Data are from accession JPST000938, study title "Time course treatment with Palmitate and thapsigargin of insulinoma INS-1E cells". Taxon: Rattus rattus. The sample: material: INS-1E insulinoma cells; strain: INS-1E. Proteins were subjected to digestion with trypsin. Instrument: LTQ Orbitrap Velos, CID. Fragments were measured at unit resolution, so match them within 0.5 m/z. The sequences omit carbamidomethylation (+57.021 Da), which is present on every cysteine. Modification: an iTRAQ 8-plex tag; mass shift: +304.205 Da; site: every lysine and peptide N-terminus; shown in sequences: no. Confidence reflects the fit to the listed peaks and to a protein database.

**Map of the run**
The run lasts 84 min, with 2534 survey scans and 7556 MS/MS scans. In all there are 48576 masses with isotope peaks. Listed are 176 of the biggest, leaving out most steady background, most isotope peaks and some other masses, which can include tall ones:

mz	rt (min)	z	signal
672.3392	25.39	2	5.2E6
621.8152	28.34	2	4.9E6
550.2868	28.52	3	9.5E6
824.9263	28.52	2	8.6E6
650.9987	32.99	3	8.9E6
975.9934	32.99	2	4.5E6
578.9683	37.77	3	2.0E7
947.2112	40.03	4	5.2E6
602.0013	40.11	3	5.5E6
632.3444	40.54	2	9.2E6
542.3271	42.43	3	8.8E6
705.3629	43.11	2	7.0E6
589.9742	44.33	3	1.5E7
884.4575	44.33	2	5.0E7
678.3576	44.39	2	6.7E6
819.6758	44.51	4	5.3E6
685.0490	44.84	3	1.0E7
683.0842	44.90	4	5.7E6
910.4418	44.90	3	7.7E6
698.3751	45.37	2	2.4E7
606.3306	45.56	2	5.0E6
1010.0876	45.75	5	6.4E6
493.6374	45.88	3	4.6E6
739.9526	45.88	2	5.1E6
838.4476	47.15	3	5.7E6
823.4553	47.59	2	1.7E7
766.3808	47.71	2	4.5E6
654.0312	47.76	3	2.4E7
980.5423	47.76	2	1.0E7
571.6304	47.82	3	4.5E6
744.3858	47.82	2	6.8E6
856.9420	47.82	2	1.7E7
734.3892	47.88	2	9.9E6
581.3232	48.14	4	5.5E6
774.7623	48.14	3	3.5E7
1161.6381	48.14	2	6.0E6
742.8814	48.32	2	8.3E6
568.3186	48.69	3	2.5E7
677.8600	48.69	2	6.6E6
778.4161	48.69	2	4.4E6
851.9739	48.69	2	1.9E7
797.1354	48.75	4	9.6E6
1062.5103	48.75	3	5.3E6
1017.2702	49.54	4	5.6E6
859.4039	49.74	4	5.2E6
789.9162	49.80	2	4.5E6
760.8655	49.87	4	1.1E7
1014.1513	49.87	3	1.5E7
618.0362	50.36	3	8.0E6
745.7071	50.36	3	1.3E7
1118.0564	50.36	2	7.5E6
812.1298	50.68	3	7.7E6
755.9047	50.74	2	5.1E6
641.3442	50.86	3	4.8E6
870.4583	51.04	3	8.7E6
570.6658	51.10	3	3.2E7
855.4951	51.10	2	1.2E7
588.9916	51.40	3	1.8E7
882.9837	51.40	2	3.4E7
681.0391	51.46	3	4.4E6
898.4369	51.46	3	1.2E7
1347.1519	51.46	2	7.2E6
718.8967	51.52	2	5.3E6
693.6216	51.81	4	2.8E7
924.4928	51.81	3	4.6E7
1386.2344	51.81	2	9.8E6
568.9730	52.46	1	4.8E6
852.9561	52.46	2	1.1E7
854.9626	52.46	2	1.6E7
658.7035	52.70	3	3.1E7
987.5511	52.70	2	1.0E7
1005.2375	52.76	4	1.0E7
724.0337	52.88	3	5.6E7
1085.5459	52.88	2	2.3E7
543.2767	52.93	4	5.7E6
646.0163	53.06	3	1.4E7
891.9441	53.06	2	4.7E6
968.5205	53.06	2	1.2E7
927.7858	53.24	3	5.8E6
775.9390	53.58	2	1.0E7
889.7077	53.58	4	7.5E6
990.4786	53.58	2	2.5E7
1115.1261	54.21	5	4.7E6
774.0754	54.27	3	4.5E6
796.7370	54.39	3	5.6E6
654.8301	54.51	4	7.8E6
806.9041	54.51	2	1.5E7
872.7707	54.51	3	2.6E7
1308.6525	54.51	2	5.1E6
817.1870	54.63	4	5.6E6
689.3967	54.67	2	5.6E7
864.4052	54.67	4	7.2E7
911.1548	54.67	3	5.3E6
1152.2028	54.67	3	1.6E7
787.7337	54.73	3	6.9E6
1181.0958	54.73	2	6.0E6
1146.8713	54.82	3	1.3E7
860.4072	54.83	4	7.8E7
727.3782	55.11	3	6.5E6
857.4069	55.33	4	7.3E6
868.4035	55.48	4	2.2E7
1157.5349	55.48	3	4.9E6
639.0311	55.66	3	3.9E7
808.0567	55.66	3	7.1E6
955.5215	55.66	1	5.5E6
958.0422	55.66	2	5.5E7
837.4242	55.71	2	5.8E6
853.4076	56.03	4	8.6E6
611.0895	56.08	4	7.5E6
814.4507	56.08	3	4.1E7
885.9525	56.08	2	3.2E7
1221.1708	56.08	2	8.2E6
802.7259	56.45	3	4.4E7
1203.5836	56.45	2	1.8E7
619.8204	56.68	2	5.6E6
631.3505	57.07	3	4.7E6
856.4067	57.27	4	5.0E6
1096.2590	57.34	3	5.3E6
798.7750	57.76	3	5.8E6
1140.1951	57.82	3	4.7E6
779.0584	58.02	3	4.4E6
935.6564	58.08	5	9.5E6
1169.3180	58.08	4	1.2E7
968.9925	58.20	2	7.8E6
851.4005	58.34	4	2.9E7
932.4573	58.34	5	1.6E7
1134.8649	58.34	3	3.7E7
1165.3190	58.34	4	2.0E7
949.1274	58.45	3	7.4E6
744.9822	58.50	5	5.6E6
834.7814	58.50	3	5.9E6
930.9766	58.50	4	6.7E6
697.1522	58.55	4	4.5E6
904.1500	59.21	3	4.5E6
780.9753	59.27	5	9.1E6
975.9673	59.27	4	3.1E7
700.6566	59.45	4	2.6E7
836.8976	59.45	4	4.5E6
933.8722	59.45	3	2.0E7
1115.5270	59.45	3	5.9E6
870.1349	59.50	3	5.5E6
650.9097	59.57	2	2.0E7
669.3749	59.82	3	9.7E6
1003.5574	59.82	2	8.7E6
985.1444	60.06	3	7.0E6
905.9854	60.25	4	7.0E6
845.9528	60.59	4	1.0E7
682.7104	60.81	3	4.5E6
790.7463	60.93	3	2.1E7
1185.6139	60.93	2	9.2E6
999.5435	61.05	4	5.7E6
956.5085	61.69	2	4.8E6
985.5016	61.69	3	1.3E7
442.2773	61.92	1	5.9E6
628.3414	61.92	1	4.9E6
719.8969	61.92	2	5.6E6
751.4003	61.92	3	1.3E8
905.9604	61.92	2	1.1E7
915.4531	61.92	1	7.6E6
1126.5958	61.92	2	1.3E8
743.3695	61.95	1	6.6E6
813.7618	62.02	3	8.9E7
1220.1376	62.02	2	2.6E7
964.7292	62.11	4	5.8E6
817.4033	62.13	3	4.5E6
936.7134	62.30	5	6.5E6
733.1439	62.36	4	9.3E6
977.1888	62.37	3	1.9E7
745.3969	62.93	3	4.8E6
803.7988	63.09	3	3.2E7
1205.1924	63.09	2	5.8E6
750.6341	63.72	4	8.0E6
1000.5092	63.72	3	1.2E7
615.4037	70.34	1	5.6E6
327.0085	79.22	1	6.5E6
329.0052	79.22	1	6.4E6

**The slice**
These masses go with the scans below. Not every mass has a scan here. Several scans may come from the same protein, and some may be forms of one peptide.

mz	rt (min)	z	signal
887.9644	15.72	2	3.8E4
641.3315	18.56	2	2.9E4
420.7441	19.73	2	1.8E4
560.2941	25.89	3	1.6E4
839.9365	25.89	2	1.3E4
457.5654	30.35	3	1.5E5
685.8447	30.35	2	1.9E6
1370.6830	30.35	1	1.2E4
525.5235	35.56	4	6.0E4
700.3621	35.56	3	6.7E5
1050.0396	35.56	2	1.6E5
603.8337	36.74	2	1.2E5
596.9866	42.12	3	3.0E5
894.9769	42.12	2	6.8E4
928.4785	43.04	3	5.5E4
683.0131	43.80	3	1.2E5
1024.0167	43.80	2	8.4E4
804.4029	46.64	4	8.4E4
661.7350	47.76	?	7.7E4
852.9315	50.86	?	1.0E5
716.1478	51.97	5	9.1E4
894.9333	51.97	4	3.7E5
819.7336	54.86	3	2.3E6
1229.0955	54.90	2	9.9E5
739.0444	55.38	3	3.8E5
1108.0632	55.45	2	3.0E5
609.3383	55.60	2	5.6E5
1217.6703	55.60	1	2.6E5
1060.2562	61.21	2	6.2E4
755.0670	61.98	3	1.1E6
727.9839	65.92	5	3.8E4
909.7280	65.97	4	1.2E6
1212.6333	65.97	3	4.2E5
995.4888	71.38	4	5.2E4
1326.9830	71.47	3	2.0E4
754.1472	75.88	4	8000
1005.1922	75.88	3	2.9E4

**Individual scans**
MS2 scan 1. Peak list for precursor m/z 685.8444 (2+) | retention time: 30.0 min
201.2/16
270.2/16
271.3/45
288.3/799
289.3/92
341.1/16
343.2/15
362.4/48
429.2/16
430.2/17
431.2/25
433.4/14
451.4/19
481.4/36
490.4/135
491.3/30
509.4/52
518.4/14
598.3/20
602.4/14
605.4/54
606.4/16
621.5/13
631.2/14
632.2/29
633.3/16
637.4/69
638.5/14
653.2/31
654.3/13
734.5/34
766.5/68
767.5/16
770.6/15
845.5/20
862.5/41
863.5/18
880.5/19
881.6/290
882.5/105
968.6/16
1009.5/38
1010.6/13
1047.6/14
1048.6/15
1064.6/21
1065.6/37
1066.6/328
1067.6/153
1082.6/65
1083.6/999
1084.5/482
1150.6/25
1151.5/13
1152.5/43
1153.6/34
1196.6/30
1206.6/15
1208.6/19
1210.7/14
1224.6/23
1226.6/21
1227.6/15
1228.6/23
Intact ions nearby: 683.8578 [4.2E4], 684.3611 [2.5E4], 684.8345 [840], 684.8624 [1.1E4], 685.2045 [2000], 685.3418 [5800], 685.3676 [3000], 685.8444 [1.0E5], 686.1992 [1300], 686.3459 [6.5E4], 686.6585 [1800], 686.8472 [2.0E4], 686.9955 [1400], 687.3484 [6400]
Candidate sequences: {"GFQEDSDIR": "secure"}
Annotation: b7 (1083.6), y2 (288.3), b7 M+1 (1084.5), b7-NH3 (1066.6), b5 (881.6), b7-NH3 M+1 (1067.6), y4 (490.4), b5 M+1 (882.5), b3 (637.4), b4 (766.5), y5 (605.4), b2 (509.4), b1 (362.4), y2-NH3 (271.3), y7 (862.5), y8 (1009.5), b7-H2O (1065.6), a2 (481.4), y6 (734.5), b8 (1196.6), b4 M+1 (767.5), y5 M+1 (606.4), b3 M+1 (638.5), y8 M+1 (1010.6)

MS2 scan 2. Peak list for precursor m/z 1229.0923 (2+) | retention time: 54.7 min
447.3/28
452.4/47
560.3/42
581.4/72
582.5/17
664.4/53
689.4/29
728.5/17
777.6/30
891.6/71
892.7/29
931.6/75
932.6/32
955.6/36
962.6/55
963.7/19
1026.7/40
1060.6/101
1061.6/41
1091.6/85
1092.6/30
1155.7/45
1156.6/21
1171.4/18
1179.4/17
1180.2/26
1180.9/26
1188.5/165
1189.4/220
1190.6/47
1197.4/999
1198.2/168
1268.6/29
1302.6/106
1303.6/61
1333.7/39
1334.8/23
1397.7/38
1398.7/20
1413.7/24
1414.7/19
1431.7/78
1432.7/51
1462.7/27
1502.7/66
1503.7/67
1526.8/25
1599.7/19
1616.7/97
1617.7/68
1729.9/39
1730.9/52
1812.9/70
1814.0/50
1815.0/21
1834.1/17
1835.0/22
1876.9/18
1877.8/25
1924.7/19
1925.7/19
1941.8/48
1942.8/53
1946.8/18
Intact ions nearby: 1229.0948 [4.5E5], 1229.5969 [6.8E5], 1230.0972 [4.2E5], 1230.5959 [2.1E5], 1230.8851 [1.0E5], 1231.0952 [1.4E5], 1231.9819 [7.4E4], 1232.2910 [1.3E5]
Candidate sequences: {"FEM[Oxidation]LNAELEENQELANSR": "secure"}
Annotation: y10 (1189.4), y11 (1302.6), y9 (1060.6), y14 (1616.7), y12 (1431.7), y8 (931.6), b2 (581.4), y14 M+1 (1617.7), y13 M+1 (1503.7), y13 (1502.7), y11 M+1 (1303.6), y15 M+1 (1730.9), y12 M+1 (1432.7), b1 (452.4), y10 M+1 (1190.6), b7 (1155.7), y5 (560.3), y9 M+1 (1061.6), b6 (1026.7), y15 (1729.9), b9 (1397.7), b5 (955.6), y8 M+1 (932.6), y6 (689.4), b8 (1268.6), y4 (447.3), b10 (1526.8), y12-H2O (1413.7), b7 M+1 (1156.6), b9 M+1 (1398.7), b2 M+1 (582.5)

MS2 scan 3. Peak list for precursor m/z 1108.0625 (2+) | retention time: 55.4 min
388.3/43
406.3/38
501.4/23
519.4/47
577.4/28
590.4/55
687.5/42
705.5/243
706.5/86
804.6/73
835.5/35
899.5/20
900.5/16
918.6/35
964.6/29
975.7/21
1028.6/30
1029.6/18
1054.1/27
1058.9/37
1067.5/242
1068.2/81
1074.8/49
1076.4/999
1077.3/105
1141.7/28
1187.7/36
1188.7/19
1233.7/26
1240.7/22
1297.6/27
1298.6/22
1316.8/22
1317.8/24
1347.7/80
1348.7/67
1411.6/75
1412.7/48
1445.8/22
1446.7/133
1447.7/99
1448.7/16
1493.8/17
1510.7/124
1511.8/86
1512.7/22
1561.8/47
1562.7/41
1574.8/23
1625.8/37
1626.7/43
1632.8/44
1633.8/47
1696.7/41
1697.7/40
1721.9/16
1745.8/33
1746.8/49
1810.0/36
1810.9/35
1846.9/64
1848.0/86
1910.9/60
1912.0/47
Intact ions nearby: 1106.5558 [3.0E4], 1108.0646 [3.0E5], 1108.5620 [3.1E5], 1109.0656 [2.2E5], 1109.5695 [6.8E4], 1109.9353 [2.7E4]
Candidate sequences: {"TLADVNGVIEEEFTM[Oxidation]AR": "secure"}
Annotation: b4 (705.5), y13 (1510.7), y13 M+1 (1511.8), y12 (1411.6), b3 (590.4), y12 M+1 (1412.7), b2 (519.4), y14 M+1 (1626.7), b4-H2O (687.5), y15 (1696.7), y15 M+1 (1697.7), b1 (406.3), y14 (1625.8), b9 (1187.7), b6 (918.6), y8 (1028.6), y9 (1141.7), y11 (1297.6), b12 (1574.8), b2-H2O (501.4), y11 M+1 (1298.6), y10 (1240.7), b11 (1445.8), b10 (1316.8), b7 (975.7), y7 (899.5), b9 M+1 (1188.7), y8 M+1 (1029.6), y13-NH3 (1493.8), b13 (1721.9), b6-H2O (900.5)

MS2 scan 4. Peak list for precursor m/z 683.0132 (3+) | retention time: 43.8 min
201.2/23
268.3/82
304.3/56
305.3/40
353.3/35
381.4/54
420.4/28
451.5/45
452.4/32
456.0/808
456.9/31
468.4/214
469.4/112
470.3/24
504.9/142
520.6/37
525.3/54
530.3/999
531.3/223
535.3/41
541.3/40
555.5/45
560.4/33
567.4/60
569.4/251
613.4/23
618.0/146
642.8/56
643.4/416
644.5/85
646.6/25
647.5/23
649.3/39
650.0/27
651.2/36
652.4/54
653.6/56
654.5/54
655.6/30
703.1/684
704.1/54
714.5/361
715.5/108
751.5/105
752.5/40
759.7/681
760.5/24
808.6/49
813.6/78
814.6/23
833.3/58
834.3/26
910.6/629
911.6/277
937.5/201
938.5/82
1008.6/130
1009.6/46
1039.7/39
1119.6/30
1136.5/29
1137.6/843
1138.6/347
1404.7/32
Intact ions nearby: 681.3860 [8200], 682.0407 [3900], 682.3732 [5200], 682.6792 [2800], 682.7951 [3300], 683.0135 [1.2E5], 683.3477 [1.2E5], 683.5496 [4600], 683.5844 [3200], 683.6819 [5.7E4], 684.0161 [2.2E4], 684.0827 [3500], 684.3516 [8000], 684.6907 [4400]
Candidate sequences: {"YGPEGEAEPVAIPEER": "secure"}
Annotation: y4 (530.3), b8 (1137.6), y8(2+) (456.0), b11(2+) (703.1), b12(2+) (759.7), y8 (910.6), y5 (643.4), y6 (714.5), b8 M+1 (1138.6), y8 M+1 (911.6), b8(2+) (569.4), y4 M+1 (531.3), b1 (468.4), b6 (937.5), b9(2+) (618.0), b7(2+) (504.9), b7 (1008.6), y6 M+1 (715.5), b4 (751.5), y5 M+1 (644.5), b6 M+1 (938.5), y7 (813.6), y2 (304.3), b2 (525.3), b5 (808.6), b7 M+1 (1009.6), b4 M+1 (752.5), y9 (1039.7), y9(2+) (520.6), b8-H2O(2+) (560.4), b11 (1404.7), y7 M+1 (814.6)

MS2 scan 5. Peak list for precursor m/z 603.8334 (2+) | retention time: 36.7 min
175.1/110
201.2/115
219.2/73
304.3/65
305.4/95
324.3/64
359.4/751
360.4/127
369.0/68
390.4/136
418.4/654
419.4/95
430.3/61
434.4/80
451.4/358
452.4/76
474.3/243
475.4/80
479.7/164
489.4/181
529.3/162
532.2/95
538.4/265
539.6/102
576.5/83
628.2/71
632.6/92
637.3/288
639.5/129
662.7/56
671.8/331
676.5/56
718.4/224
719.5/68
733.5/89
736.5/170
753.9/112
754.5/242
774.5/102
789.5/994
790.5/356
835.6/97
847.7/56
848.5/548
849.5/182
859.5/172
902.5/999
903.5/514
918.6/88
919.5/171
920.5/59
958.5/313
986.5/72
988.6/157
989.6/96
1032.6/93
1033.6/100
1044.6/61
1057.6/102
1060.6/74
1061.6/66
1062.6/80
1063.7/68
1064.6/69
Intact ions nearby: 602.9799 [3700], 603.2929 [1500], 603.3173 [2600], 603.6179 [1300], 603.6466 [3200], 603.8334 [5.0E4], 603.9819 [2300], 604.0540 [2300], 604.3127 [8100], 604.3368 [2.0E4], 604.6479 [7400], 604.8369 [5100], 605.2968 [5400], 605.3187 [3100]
Candidate sequences: {"IADEDALR": "probable"}
Annotation: y7 (789.5), y3 (359.4), b1 (418.4), b5 (848.5), y7 M+1 (790.5), y4 (474.3), y6 (718.4), b5 M+1 (849.5), b2 (489.4), b6 (919.5), a1 (390.4), y3 M+1 (360.4), y1 (175.1), b1 M+1 (419.4), b7 (1032.6), b4 (733.5), a3 (576.5), y4 M+1 (475.4), y6 M+1 (719.5), b6 M+1 (920.5)

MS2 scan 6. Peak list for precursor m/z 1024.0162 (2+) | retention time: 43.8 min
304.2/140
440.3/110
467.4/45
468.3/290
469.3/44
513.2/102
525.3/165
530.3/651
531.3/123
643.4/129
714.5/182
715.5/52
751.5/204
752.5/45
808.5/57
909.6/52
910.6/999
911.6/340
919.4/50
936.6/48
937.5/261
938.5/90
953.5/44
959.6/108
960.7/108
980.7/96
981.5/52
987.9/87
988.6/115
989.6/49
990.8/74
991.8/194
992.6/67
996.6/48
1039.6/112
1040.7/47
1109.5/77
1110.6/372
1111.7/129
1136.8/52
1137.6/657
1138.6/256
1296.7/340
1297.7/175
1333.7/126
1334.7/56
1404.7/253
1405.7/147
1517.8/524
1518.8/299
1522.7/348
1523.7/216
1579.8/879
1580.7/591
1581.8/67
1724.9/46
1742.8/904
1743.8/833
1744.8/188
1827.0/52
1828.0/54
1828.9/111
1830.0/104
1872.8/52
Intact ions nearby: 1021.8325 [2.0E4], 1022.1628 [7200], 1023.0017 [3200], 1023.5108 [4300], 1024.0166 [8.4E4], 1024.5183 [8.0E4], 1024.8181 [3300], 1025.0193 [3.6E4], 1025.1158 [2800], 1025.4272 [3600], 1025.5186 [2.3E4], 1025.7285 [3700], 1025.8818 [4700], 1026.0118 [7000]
Same neutral mass as scan 4, in a different charge state and at about the same time. Recurring here: that scan's b8, b11, y2, y4, y5, y6, y8 and y9.
Candidate sequences: {"YGPEGEAEPVAIPEER": "secure"}
Annotation: y8 (910.6), y15 (1579.8), b8 (1137.6), y4 (530.3), y15 M+1 (1580.7), b12 (1517.8), y10 (1110.6), y14 (1522.7), y8 M+1 (911.6), y12 (1296.7), b12 M+1 (1518.8), b1 (468.3), b6 (937.5), b8 M+1 (1138.6), b11 (1404.7), y14 M+1 (1523.7), b4 (751.5), y6 (714.5), y12 M+1 (1297.7), b2 (525.3), b11 M+1 (1405.7), y2 (304.2), y10 M+1 (1111.7), y5 (643.4), b10 (1333.7), y4 M+1 (531.3), y9 (1039.6), a1 (440.3), y4-NH3 (513.2), a7 (980.7), b6 M+1 (938.5), a8 (1109.5), b5 (808.5), b10 M+1 (1334.7), a6 (909.6), y6 M+1 (715.5), b15 (1872.8), b6-H2O (919.4), y9 M+1 (1040.7), b4 M+1 (752.5), b1 M+1 (469.3)

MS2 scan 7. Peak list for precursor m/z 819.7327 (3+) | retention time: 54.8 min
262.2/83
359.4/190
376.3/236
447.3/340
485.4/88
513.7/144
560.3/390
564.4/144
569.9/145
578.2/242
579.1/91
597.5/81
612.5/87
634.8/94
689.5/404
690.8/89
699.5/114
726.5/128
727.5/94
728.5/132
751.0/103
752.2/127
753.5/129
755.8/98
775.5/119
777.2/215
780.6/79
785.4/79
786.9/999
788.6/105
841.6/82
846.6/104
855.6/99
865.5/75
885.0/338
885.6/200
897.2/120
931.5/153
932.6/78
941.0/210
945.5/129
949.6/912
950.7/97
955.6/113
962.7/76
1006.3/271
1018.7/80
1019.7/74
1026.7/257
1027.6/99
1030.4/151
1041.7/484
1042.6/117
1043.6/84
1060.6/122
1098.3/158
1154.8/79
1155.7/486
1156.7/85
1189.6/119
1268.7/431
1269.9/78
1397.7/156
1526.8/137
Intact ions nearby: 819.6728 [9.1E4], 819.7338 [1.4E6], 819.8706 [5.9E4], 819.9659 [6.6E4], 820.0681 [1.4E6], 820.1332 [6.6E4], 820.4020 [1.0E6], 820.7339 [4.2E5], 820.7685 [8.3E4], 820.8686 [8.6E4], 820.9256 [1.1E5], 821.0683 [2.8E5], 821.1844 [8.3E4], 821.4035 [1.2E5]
Same neutral mass as scan 2, in a different charge state and at about the same time. Shared peaks include that scan's b9, b10, y4, y5, y6, y8, y9 and y10.
Candidate sequences: {"FEM[Oxidation]LNAELEENQELANSR": "secure"}
Annotation: b13(2+) (949.6), b7 (1155.7), b15(2+) (1041.7), b8 (1268.7), y6 (689.5), y5 (560.3), y4 (447.3), b12(2+) (885.0), b14(2+) (1006.3), b6 (1026.7), y3 (376.3), b9 (1397.7), y8 (931.5), b10 (1526.8), b3 (728.5), y13(2+) (752.2), y9 (1060.6), y10 (1189.6), b9(2+) (699.5), b5 (955.6), b6 M+1 (1027.6), b7 M+1 (1156.7), y2 (262.2), b4 (841.6), b8 M+1 (1269.9), y8 M+1 (932.6), y15(2+) (865.5)

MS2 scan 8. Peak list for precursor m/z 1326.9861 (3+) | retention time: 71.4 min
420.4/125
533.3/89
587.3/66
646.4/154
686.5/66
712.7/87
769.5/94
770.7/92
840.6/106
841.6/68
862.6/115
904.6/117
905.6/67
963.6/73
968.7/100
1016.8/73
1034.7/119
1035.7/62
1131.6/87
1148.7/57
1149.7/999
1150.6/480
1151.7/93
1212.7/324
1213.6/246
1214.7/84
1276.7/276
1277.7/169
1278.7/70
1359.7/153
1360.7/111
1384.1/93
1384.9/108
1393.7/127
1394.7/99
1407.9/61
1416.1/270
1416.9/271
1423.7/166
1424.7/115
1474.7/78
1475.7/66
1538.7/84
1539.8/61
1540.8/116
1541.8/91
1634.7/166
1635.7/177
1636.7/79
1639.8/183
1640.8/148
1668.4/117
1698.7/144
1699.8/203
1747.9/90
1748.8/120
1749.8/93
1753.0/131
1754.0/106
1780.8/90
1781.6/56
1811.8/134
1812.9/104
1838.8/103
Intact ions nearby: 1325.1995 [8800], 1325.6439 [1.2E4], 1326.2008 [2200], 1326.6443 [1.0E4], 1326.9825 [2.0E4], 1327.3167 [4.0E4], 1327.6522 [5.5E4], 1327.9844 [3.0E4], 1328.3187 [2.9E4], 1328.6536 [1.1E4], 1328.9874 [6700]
Candidate sequences: {"DLLSETADPFFVLNSDVICDFPFQAM[Oxidation]VQFHR": "secure"}
Annotation: b8 (1149.7), b8 M+1 (1150.6), y10 (1276.7), y23(2+) (1416.1), b12 (1639.8), y10 M+1 (1277.7), y11 (1423.7), b3 (646.4), b12 M+1 (1640.8), y13 (1698.7), y14 (1811.8), b13 (1753.0), b10 (1393.7), b1 (420.4), y7 (904.6), b11 (1540.8), b5 (862.6), y11 M+1 (1424.7), b13 M+1 (1754.0), y14 M+1 (1812.9), b15-H2O(2+) (968.7), b10 M+1 (1394.7), b11 M+1 (1541.8), y30(2+) (1780.8), b2 (533.3), y11(2+) (712.7), b8-H2O (1131.6), y12 (1538.7), b23(2+) (1474.7), b6 (963.6), y7 M+1 (905.6), y5 (686.5), y4 (587.3), y12 M+1 (1539.8)

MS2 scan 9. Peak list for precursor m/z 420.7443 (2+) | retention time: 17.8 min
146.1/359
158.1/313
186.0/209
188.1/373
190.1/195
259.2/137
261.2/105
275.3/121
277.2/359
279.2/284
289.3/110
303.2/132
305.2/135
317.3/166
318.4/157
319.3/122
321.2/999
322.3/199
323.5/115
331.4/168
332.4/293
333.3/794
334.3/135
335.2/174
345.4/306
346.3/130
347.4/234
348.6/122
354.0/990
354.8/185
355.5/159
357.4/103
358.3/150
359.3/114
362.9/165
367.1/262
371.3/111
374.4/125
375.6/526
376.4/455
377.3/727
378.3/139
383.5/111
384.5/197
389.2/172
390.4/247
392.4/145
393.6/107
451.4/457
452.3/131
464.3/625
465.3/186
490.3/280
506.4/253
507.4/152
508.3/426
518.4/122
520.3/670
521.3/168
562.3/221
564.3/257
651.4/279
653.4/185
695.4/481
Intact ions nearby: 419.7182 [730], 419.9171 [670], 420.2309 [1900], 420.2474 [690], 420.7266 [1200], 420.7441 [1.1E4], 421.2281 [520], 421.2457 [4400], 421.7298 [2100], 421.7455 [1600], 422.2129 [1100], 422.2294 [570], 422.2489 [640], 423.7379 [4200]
Candidate sequences: unassigned

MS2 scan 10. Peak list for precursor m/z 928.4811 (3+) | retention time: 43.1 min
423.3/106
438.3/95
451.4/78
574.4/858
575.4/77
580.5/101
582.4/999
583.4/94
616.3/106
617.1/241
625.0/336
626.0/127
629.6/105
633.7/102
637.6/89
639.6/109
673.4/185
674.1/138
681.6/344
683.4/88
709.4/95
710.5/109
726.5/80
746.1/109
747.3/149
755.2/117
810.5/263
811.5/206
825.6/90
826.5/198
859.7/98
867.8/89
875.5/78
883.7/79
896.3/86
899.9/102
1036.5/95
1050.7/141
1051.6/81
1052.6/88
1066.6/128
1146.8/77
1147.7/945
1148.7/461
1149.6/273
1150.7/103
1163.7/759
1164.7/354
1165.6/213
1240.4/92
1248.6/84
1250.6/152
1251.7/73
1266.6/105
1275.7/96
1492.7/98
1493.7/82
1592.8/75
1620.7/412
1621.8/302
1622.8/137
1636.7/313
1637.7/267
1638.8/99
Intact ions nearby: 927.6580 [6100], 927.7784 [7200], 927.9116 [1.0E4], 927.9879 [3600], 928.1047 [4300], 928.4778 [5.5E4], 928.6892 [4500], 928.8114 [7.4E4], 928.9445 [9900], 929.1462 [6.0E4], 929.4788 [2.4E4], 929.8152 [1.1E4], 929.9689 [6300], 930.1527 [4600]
Candidate sequences: {"M[Oxidation]AGETPELTLEQPP[Oxidation]QDASTK": "outside chance", "M[Oxidation]AGETPELTLEQP[Oxidation]PQDASTK": "outside chance", "M[Oxidation]AGETP[Oxidation]ELTLEQPPQDASTK": "outside chance"}
Annotation for the leading candidate: y8(2+) (582.4), y8 (1163.7), b12 (1620.7), y8 M+1 (1164.7), b12 M+1 (1621.8), b5 (810.5), b9 (1250.6), b11(2+) (747.3), y7 (1066.6), y3 (639.6), y4 (710.5), b3 (580.5), b13(2+) (859.7), b11 (1492.7), b4 (709.4), b7 (1036.5), y5 (825.6), b11 M+1 (1493.7), y1 (451.4), b9 M+1 (1251.7)

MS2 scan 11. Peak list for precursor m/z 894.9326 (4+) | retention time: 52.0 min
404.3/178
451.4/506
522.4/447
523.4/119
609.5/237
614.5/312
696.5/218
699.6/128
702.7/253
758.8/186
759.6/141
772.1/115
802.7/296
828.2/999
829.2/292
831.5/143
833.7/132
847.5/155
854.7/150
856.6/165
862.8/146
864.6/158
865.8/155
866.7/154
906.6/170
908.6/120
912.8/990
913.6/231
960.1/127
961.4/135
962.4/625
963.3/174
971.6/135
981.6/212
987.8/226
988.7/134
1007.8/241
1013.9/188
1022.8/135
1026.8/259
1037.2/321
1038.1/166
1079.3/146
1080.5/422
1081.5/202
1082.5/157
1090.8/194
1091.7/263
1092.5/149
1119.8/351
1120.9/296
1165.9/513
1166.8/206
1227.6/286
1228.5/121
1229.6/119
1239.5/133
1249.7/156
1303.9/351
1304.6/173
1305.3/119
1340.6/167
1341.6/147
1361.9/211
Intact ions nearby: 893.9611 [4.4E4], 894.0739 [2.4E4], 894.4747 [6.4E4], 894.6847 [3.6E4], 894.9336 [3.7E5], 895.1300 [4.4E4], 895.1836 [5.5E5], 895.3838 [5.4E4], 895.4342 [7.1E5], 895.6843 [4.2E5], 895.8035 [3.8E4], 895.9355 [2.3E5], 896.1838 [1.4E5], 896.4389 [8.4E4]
Candidate sequences: {"VADEM[Oxidation]DVM[Oxidation]LGQEVGYSIRFEDCSSAK": "secure"}
Annotation: b12(2+) (828.2), y13(2+) (912.8), y14(2+) (962.4), b18(2+) (1165.9), y1 (451.4), y2 (522.4), b7 (1080.5), b20(2+) (1303.9), b8(2+) (614.5), b8 (1227.6), y15(2+) (1026.8), y9(2+) (702.7), y3 (609.5), b15(2+) (987.8), y4 (696.5), b6 (981.6), b7 M+1 (1081.5), y16(2+) (1090.8), b1 (404.3), b9 (1340.6), y5 (856.6), b9 M+1 (1341.6), y6 (971.6), b19(2+) (1239.5), b8 M+1 (1228.5), y2 M+1 (523.4)

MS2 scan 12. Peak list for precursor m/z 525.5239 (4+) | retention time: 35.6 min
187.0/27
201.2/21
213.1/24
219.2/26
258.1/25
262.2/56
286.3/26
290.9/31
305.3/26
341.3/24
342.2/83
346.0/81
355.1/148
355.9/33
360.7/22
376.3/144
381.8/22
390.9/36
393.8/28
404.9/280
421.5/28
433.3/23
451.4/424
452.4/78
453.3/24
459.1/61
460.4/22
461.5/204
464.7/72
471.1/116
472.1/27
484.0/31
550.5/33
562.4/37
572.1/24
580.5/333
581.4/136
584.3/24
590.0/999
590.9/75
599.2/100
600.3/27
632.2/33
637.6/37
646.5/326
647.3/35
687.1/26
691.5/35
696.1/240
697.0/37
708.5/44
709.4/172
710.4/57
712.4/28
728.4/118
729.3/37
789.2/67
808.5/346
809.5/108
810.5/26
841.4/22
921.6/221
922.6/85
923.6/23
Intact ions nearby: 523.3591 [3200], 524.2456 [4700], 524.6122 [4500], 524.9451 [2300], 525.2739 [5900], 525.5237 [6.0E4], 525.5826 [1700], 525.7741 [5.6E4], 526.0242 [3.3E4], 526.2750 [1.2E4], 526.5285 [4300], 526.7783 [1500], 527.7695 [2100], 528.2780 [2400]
Candidate sequences: {"AM[Oxidation]GEVLPDEEQEK": "secure"}
Annotation: y7(2+) (590.0), y1 (451.4), b5 (808.5), y2 (580.5), y8(2+) (646.5), b5(2+) (404.9), y9(2+) (696.1), b6 (921.6), b6(2+) (461.5), b4 (709.4), y3(2+) or b4(2+) (355.1), b1 (376.3), y2 M+1 (581.4), b5 M+1 (809.5), b6 M+1 (922.6), y11(2+) (789.2), b4 M+1 (710.4), y3 (708.5)

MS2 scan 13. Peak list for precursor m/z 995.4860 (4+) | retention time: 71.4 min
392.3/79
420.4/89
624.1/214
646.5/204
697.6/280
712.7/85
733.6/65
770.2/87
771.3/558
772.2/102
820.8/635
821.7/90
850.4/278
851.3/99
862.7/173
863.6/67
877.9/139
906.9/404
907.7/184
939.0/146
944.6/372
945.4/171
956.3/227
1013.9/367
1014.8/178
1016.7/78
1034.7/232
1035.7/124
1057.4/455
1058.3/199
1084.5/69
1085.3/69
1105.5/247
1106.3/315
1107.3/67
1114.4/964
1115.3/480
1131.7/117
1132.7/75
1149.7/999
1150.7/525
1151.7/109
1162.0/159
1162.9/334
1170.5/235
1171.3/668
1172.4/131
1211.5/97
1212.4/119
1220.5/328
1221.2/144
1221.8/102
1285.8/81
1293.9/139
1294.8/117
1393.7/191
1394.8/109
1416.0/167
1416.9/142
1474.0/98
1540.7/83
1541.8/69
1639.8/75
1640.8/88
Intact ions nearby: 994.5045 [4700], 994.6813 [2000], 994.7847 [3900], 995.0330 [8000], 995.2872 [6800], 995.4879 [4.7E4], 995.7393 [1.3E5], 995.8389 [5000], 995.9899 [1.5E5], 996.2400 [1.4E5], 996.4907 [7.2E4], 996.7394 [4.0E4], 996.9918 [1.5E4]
The same neutral mass as scan 8, in a different charge state and at about the same time. The peaks in common include scan 8's b3, b5, b8, b10, b11, b12, y11(2+) and y23(2+).
Candidate sequences: {"DLLSETADPFFVLNSDVICDFPFQAM[Oxidation]VQFHR": "secure"}
Annotation: b8 (1149.7), y18(2+) (1114.4), b8 M+1 (1150.7), y17(2+) (1057.4), y14(2+) (906.9), y23(3+) (944.6), y16(2+) (1013.9), y20(2+) (1220.5), b10(2+) (697.6), y19(2+) (1170.5), b7 (1034.7), y15(2+) (956.3), b9(2+) (624.1), b3 (646.5), b10 (1393.7), b5 (862.7), y23(2+) (1416.0), b19(2+) (1221.2), y21(2+) (1293.9), b7 M+1 (1035.7), b19-H2O(2+) (1212.4), b8-H2O (1131.7), b10 M+1 (1394.8), b1 (420.4), b12 M+1 (1640.8), y12(2+) (770.2), y11(2+) (712.7), b11 (1540.7), a1 (392.3), b7-H2O (1016.7), b8-H2O M+1 (1132.7), b12 (1639.8), b17(2+) (1084.5), b11 M+1 (1541.8), b5 M+1 (863.6), b4 (733.6)

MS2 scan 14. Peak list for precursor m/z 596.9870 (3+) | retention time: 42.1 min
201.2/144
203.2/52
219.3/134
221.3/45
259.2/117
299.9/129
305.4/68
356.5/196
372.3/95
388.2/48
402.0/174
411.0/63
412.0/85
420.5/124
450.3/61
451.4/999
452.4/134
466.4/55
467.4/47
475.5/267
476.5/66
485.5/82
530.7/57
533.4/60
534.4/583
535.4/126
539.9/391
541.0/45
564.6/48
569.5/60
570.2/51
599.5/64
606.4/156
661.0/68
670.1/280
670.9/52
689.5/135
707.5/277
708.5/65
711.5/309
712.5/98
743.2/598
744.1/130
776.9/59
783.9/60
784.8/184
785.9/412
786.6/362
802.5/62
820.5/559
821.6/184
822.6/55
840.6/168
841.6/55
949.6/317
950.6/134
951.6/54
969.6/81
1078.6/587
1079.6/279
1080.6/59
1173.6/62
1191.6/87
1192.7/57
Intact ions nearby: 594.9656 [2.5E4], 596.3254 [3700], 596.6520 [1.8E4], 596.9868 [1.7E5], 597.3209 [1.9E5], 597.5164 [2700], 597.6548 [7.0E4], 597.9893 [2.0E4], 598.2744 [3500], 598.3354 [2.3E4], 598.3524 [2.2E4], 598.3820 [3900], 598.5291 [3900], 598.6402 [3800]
Candidate sequences: {"DGETLEELM[Oxidation]K": "secure"}
Annotation: y1 (451.4), b7 (1078.6), b5 (820.5), b7(2+) (539.9), b6 (949.6), y3 (711.5), b9(2+) (670.1), b7 M+1 (1079.6), b4 (707.5), b6(2+) (475.5), y3(2+) (356.5), b5 M+1 (821.6), b5-H2O(2+) (402.0), y4 (840.6), b3 (606.4), b4-H2O (689.5), y1 M+1 (452.4), b6 M+1 (950.6), y2(2+) (299.9), y3 M+1 (712.5), b8 (1191.6), y5(2+) (485.5), y5 (969.6), b9-H2O(2+) (661.0), b4 M+1 (708.5), b5(2+) (411.0), b5-H2O (802.5), b8-H2O (1173.6), b8 M+1 (1192.7), y4 M+1 (841.6), b6-H2O(2+) (466.4)

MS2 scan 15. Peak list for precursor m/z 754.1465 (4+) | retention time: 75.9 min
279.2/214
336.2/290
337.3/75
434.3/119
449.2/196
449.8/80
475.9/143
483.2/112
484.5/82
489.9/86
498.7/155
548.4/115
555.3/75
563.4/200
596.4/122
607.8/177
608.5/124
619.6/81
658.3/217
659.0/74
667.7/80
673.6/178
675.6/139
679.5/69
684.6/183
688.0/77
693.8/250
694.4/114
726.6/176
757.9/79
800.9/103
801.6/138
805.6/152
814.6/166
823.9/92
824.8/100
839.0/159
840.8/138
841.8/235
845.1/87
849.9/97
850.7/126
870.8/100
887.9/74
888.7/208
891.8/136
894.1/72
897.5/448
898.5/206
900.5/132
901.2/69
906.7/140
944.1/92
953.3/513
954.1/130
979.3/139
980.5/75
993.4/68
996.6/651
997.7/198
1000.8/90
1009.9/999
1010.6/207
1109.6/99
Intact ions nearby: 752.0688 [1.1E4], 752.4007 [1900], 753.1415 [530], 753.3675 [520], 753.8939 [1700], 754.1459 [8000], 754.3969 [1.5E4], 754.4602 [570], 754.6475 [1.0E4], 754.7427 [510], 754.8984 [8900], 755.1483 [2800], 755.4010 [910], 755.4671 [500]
Candidate sequences: {"EEYNGVIEEFLATGEKLFGPY": "secure"}
Annotation: y15(2+) (1009.9), b6 (996.6), y14(2+) (953.3), b5 (897.5), y3 (336.2), y2 (279.2), y13(2+) (888.7), b5 M+1 (898.5), b2 (563.4), b6 M+1 (997.7), b11(2+) (814.6), b11-H2O(2+) (805.6), b13(2+) (900.5), y5 (596.4), b1 (434.3), y4 (483.2), b7 (1109.6), b12(2+) (849.9), y12(2+) (823.9), b10(2+) (757.9), b7(2+) (555.3), b15(2+) (993.4)

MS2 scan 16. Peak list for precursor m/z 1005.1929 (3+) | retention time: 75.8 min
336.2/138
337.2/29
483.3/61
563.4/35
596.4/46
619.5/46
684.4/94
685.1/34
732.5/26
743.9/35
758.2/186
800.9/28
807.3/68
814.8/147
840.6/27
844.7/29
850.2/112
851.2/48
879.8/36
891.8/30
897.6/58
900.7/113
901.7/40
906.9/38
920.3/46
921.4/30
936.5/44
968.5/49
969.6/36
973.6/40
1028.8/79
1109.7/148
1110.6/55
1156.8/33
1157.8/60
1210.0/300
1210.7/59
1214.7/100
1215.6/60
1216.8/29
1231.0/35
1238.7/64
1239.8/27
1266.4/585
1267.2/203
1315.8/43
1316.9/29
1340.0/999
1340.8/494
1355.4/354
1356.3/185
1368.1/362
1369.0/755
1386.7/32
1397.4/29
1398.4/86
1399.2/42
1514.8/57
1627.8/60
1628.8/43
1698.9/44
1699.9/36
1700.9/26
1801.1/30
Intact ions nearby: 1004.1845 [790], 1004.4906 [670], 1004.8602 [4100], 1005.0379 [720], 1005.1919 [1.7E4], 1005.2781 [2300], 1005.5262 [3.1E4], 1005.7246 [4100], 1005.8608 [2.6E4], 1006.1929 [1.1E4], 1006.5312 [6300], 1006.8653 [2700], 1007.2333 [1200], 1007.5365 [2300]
Same neutral mass as scan 15, at another charge and at about the same time. Shared peaks include that scan's b7, b10(2+), b11(2+), b12(2+), b13(2+), y3, y4 and y5.
Candidate sequences: {"EEYNGVIEEFLATGEKLFGPY": "secure"}
Annotation: b18(2+) (1340.0), b17(2+) (1266.4), b19(2+) (1368.1), b16(2+) (1210.0), b10(2+) (758.2), b7 (1109.7), b11(2+) (814.8), y3 (336.2), b13(2+) (900.7), b12(2+) (850.2), y8 (1214.7), b9(2+) (684.4), y6 (1028.8), b8 (1238.7), y4 (483.3), b11 (1627.8), y8 M+1 (1215.6), y7 (1157.8), b5 (897.6), b10 (1514.8), b7 M+1 (1110.6), y5 (596.4), b12 (1698.9), y9 (1315.8), b11 M+1 (1628.8), b12 M+1 (1699.9), b2 (563.4), y10 (1386.7), y9 M+1 (1316.9), b8 M+1 (1239.8), b4 (840.6)

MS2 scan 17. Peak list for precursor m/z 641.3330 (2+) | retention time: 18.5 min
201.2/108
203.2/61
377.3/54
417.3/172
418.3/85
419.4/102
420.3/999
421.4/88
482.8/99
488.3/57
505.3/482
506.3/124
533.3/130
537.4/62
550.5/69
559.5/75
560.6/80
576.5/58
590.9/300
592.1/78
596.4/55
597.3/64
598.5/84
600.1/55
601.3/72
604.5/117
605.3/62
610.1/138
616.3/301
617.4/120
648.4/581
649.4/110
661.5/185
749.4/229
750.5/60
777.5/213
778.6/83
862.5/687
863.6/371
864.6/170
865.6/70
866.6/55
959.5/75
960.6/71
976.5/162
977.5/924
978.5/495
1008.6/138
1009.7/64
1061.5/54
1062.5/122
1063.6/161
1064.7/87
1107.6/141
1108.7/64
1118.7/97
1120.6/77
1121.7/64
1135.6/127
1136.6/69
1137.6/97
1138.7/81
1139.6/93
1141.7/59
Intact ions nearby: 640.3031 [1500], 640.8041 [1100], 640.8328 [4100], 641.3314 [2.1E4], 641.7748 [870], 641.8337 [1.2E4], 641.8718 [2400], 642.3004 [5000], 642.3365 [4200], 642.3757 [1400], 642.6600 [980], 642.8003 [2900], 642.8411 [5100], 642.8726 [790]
Candidate sequences: {"DLDESSGVR": "secure"}
Annotation: b1 (420.3), y8 (862.5), b3 (648.4), y5 (505.3), y8 M+1 (863.6), y7 (749.4), b4 (777.5), b8 (1107.6), b7 (1008.6), b2 (533.3), y5 M+1 (506.3), b3 M+1 (649.4), b1 M+1 (421.4), b4 M+1 (778.6), b7 M+1 (1009.7), b8 M+1 (1108.7), y7 M+1 (750.5), y5-NH3 (488.3)

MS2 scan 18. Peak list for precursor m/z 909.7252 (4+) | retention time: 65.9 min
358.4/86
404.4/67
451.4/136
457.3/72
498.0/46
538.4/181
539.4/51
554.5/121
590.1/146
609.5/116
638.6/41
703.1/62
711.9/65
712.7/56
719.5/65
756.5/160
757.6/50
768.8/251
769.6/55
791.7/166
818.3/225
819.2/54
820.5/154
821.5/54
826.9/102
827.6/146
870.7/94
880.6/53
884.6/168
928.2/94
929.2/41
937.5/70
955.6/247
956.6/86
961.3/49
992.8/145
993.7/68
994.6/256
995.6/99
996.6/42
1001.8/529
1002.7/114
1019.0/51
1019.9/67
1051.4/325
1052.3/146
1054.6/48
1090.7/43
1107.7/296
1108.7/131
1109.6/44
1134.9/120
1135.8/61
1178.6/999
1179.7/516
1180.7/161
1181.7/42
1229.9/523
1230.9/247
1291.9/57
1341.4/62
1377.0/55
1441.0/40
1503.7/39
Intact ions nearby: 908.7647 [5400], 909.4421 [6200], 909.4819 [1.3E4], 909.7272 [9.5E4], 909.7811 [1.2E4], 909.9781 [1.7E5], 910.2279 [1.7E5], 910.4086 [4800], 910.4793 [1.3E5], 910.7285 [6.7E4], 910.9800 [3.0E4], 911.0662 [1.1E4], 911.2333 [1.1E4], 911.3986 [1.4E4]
Candidate sequences: {"VSM[Oxidation]ELGGLAPFIVFDSANVDQAVAGAM[Oxidation]ASK": "secure"}
Annotation: b9 (1178.6), y17(2+) (1001.8), y21(2+) (1229.9), b9 M+1 (1179.7), y18(2+) (1051.4), b8 or y19(2+) (1107.7), b7 (994.6), y7 (955.6), b13(2+) or y14-H2O(2+) (818.3), y2 (538.4), y6 (884.6), y13(2+) (791.7), y4 (756.5), b9(2+) (590.1), y5 (827.6), b16(2+) or y17-H2O(2+) (992.8), y1 (451.4), b8(2+) or y9-H2O(2+) (554.5), b19(2+) (1134.9), y3 (609.5), y14(2+) (826.9), b7 M+1 (995.6), y15(2+) (870.7), y16(2+) (928.2), y7 M+1 (956.6), b1 (404.4), b22(2+) (1291.9), b24(2+) (1377.0), b5 (880.6), y2 M+1 (539.4), y4 M+1 (757.6), y8 (1054.6), b26(2+) (1441.0)

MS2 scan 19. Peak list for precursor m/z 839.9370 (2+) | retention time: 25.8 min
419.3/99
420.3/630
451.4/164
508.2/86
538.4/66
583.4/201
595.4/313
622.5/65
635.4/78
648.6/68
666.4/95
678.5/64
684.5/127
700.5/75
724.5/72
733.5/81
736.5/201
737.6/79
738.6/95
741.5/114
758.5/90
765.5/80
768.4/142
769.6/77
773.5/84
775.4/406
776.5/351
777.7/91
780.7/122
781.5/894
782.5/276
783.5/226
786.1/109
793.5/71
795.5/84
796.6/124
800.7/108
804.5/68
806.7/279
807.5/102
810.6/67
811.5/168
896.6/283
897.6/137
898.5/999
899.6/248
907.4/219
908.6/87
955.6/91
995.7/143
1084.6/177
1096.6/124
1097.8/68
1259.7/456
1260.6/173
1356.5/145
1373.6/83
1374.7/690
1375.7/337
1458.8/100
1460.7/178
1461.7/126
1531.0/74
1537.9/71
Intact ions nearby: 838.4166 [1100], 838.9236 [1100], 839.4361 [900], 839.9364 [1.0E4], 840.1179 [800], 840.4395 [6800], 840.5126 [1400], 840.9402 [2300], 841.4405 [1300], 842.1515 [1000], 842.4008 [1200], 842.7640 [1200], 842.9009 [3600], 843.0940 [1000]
Candidate sequences: {"DYTVDGESGK": "secure"}
Annotation: b5 (898.5), y5 (781.5), b1 (420.3), y9 (1259.7), y3 (595.4), y6 (896.6), y5 M+1 (782.5), b5 M+1 (899.6), b4 (783.5), b2 (583.4), b7 (1084.6), y9 M+1 (1260.6), y1 (451.4), y7 (995.7), y6 M+1 (897.6), b3 (684.5), y8 (1096.6), b3-H2O (666.4), b6 (955.6), b4-H2O (765.5), y4 (724.5), y8 M+1 (1097.8)

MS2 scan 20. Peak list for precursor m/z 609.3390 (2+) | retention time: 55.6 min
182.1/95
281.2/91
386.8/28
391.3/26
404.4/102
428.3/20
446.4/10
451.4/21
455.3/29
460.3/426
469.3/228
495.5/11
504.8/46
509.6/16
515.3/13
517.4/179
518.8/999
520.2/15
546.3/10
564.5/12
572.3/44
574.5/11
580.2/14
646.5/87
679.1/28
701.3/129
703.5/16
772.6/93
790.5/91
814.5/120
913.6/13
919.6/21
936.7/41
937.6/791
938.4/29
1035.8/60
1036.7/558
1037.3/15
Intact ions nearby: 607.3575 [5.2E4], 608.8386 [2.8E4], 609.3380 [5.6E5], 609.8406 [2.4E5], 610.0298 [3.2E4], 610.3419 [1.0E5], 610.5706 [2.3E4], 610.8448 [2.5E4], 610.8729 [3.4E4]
Candidate sequences: {"VIEGSFVY": "secure"}
Annotation: b6 (937.6), b7 (1036.7), b2 (517.4), y6 (701.3), y7 (814.5), b1 (404.4), y1 (182.1), b5-H2O (772.6), y2 (281.2), b5 (790.5), b3 (646.5), y5 (572.3), b6-H2O (919.6), y3 (428.3), b4 (703.5)

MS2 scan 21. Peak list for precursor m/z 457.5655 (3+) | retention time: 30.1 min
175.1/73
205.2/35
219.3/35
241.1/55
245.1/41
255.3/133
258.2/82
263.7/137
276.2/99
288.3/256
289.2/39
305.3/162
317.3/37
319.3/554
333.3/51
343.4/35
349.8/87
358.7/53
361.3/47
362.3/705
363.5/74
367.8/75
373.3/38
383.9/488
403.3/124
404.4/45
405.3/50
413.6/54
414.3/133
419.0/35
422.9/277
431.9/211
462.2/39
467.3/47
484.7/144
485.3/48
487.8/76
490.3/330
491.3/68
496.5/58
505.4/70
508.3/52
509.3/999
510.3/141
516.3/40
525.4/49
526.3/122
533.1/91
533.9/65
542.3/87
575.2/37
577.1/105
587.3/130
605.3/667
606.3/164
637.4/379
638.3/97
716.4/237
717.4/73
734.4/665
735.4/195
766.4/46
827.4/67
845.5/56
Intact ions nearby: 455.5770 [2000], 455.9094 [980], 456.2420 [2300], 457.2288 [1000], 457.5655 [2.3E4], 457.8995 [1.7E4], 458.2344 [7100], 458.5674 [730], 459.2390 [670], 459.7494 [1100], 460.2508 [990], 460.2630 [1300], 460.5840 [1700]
Same neutral mass as scan 1, in a different charge state and at about the same time. Recurring here: that scan's b1, b2, b3, b4, y2, y4, y5 and y6.
Candidate sequences: {"GFQEDSDIR": "secure"}
Annotation: b2 (509.3), b1 (362.3), y5 (605.3), y6 (734.4), b3(2+) (319.3), b4(2+) (383.9), b3 (637.4), y4 (490.3), y7-H2O(2+) (422.9), y2 (288.3), y6-H2O (716.4), y7(2+) (431.9), y6 M+1 (735.4), y5 M+1 (606.3), b6(2+) (484.7), b2 M+1 (510.3), b2(2+) (255.3), y5-H2O (587.3), y3 (403.3), b3 M+1 (638.3), b7(2+) (542.3), y6(2+) (367.8), b1 M+1 (363.5), y1 (175.1), y8(2+) (505.4), b4 (766.4), y3 M+1 (404.4)

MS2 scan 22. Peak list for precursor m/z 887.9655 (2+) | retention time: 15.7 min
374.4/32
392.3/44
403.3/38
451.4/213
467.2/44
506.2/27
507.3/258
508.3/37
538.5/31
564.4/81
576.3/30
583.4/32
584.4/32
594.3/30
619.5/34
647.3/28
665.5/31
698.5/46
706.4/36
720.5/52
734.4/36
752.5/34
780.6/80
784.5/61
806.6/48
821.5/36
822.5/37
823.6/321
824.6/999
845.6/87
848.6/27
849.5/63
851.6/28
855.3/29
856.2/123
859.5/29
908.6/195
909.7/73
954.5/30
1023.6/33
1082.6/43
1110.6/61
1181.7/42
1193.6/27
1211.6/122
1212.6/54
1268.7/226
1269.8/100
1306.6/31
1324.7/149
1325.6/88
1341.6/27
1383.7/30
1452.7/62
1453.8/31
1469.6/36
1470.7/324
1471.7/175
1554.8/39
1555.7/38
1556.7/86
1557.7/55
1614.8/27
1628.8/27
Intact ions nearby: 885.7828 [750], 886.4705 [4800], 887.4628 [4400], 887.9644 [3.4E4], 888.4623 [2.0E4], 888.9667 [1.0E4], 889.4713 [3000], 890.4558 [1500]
Candidate sequences: {"SDSASDSQEIK": "secure"}
Annotation: b2 (507.3), y9 (1268.7), y1 (451.4), y5 (908.6), b10 (1324.7), b9 (1211.6), y9 M+1 (1269.8), b10 M+1 (1325.6), y2 (564.4), y5 M+1 (909.7), b6-H2O (849.5), y7 (1110.6), b9 M+1 (1212.6), b1 (392.3), b8 (1082.6), y8 (1181.7), b2 M+1 (508.3), y4 (821.5), b5-H2O (734.4), b5 (752.5), y6 (1023.6), b10-H2O (1306.6), b4 (665.5), b7 (954.5), b3-H2O (576.3), b3 (594.3), y10 (1383.7), b4-H2O (647.3), b9-H2O (1193.6)

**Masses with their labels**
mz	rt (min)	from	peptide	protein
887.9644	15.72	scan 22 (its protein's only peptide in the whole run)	SDSASDSQEIK	Nmt2 (rests on one peptide)
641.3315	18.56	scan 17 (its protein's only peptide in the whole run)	DLDESSGVR	Kcmf1 (rests on one peptide)
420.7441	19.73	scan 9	no label	-
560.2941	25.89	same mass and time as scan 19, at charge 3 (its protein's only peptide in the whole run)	DYTVDGESGK	Srp68 (rests on one peptide)
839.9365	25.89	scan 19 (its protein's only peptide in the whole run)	DYTVDGESGK	Srp68 (rests on one peptide)
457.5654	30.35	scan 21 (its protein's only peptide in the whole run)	GFQEDSDIR	Atp13a1 (rests on one peptide)
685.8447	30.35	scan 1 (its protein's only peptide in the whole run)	GFQEDSDIR	Atp13a1 (rests on one peptide)
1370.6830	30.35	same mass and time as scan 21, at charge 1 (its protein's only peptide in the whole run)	GFQEDSDIR	Atp13a1 (rests on one peptide)
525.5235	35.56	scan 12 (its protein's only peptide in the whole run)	AM[Oxidation]GEVLPDEEQEK	Las1l (rests on one peptide)
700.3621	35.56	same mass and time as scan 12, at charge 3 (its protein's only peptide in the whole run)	AM[Oxidation]GEVLPDEEQEK	Las1l (rests on one peptide)
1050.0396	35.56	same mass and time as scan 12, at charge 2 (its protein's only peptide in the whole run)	AM[Oxidation]GEVLPDEEQEK	Las1l (rests on one peptide)
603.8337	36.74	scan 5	IADEDALR	Rnf40
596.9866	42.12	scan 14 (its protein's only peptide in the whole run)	DGETLEELM[Oxidation]K	Pls3 (rests on one peptide)
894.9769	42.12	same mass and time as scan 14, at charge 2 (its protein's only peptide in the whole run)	DGETLEELM[Oxidation]K	Pls3 (rests on one peptide)
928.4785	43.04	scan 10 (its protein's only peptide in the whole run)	M[Oxidation]AGETPELTLEQPP[Oxidation]QDASTK (only a guess)	Apoptosis regulator BAX (A6JB36), if the peptide is right (rests on one peptide)
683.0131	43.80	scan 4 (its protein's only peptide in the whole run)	YGPEGEAEPVAIPEER	Polg (rests on one peptide)
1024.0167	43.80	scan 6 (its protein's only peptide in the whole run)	YGPEGEAEPVAIPEER	Polg (rests on one peptide)
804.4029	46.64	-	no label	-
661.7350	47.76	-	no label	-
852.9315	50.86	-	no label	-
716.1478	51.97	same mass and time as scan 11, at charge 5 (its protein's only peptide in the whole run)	VADEM[Oxidation]DVM[Oxidation]LGQEVGYSIRFEDCSSAK	Dhx15 (rests on one peptide)
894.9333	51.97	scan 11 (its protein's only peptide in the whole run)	VADEM[Oxidation]DVM[Oxidation]LGQEVGYSIRFEDCSSAK	Dhx15 (rests on one peptide)
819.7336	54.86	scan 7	FEM[Oxidation]LNAELEENQELANSR	Rnf40
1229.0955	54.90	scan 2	FEM[Oxidation]LNAELEENQELANSR	Rnf40
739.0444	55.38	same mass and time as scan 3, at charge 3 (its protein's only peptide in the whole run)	TLADVNGVIEEEFTM[Oxidation]AR	Kif5c (rests on one peptide)
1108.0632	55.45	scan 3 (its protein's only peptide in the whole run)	TLADVNGVIEEEFTM[Oxidation]AR	Kif5c (rests on one peptide)
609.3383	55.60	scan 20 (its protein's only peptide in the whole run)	VIEGSFVY	Gdi2 (rests on one peptide)
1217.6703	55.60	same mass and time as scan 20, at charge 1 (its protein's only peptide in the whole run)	VIEGSFVY	Gdi2 (rests on one peptide)
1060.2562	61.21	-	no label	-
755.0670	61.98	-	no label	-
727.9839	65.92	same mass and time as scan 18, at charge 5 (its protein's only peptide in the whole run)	VSM[Oxidation]ELGGLAPFIVFDSANVDQAVAGAM[Oxidation]ASK	Aldh5a1 (rests on one peptide)
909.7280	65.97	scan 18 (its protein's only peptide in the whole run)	VSM[Oxidation]ELGGLAPFIVFDSANVDQAVAGAM[Oxidation]ASK	Aldh5a1 (rests on one peptide)
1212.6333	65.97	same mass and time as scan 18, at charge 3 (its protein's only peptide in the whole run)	VSM[Oxidation]ELGGLAPFIVFDSANVDQAVAGAM[Oxidation]ASK	Aldh5a1 (rests on one peptide)
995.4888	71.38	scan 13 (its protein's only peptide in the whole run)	DLLSETADPFFVLNSDVICDFPFQAM[Oxidation]VQFHR	Gmppb (rests on one peptide)
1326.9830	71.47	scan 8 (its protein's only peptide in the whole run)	DLLSETADPFFVLNSDVICDFPFQAM[Oxidation]VQFHR	Gmppb (rests on one peptide)
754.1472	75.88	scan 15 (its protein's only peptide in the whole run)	EEYNGVIEEFLATGEKLFGPY	Rnpep (rests on one peptide)
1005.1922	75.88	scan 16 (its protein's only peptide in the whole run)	EEYNGVIEEFLATGEKLFGPY	Rnpep (rests on one peptide)

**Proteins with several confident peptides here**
- Scans 2, 5 and 7: 2 peptides of E3 ubiquitin-protein ligase BRE1B (Rnf40, Q8CJB9, Rattus norvegicus). These scans cover residues 333-350 and 722-729 of its 1002 residues.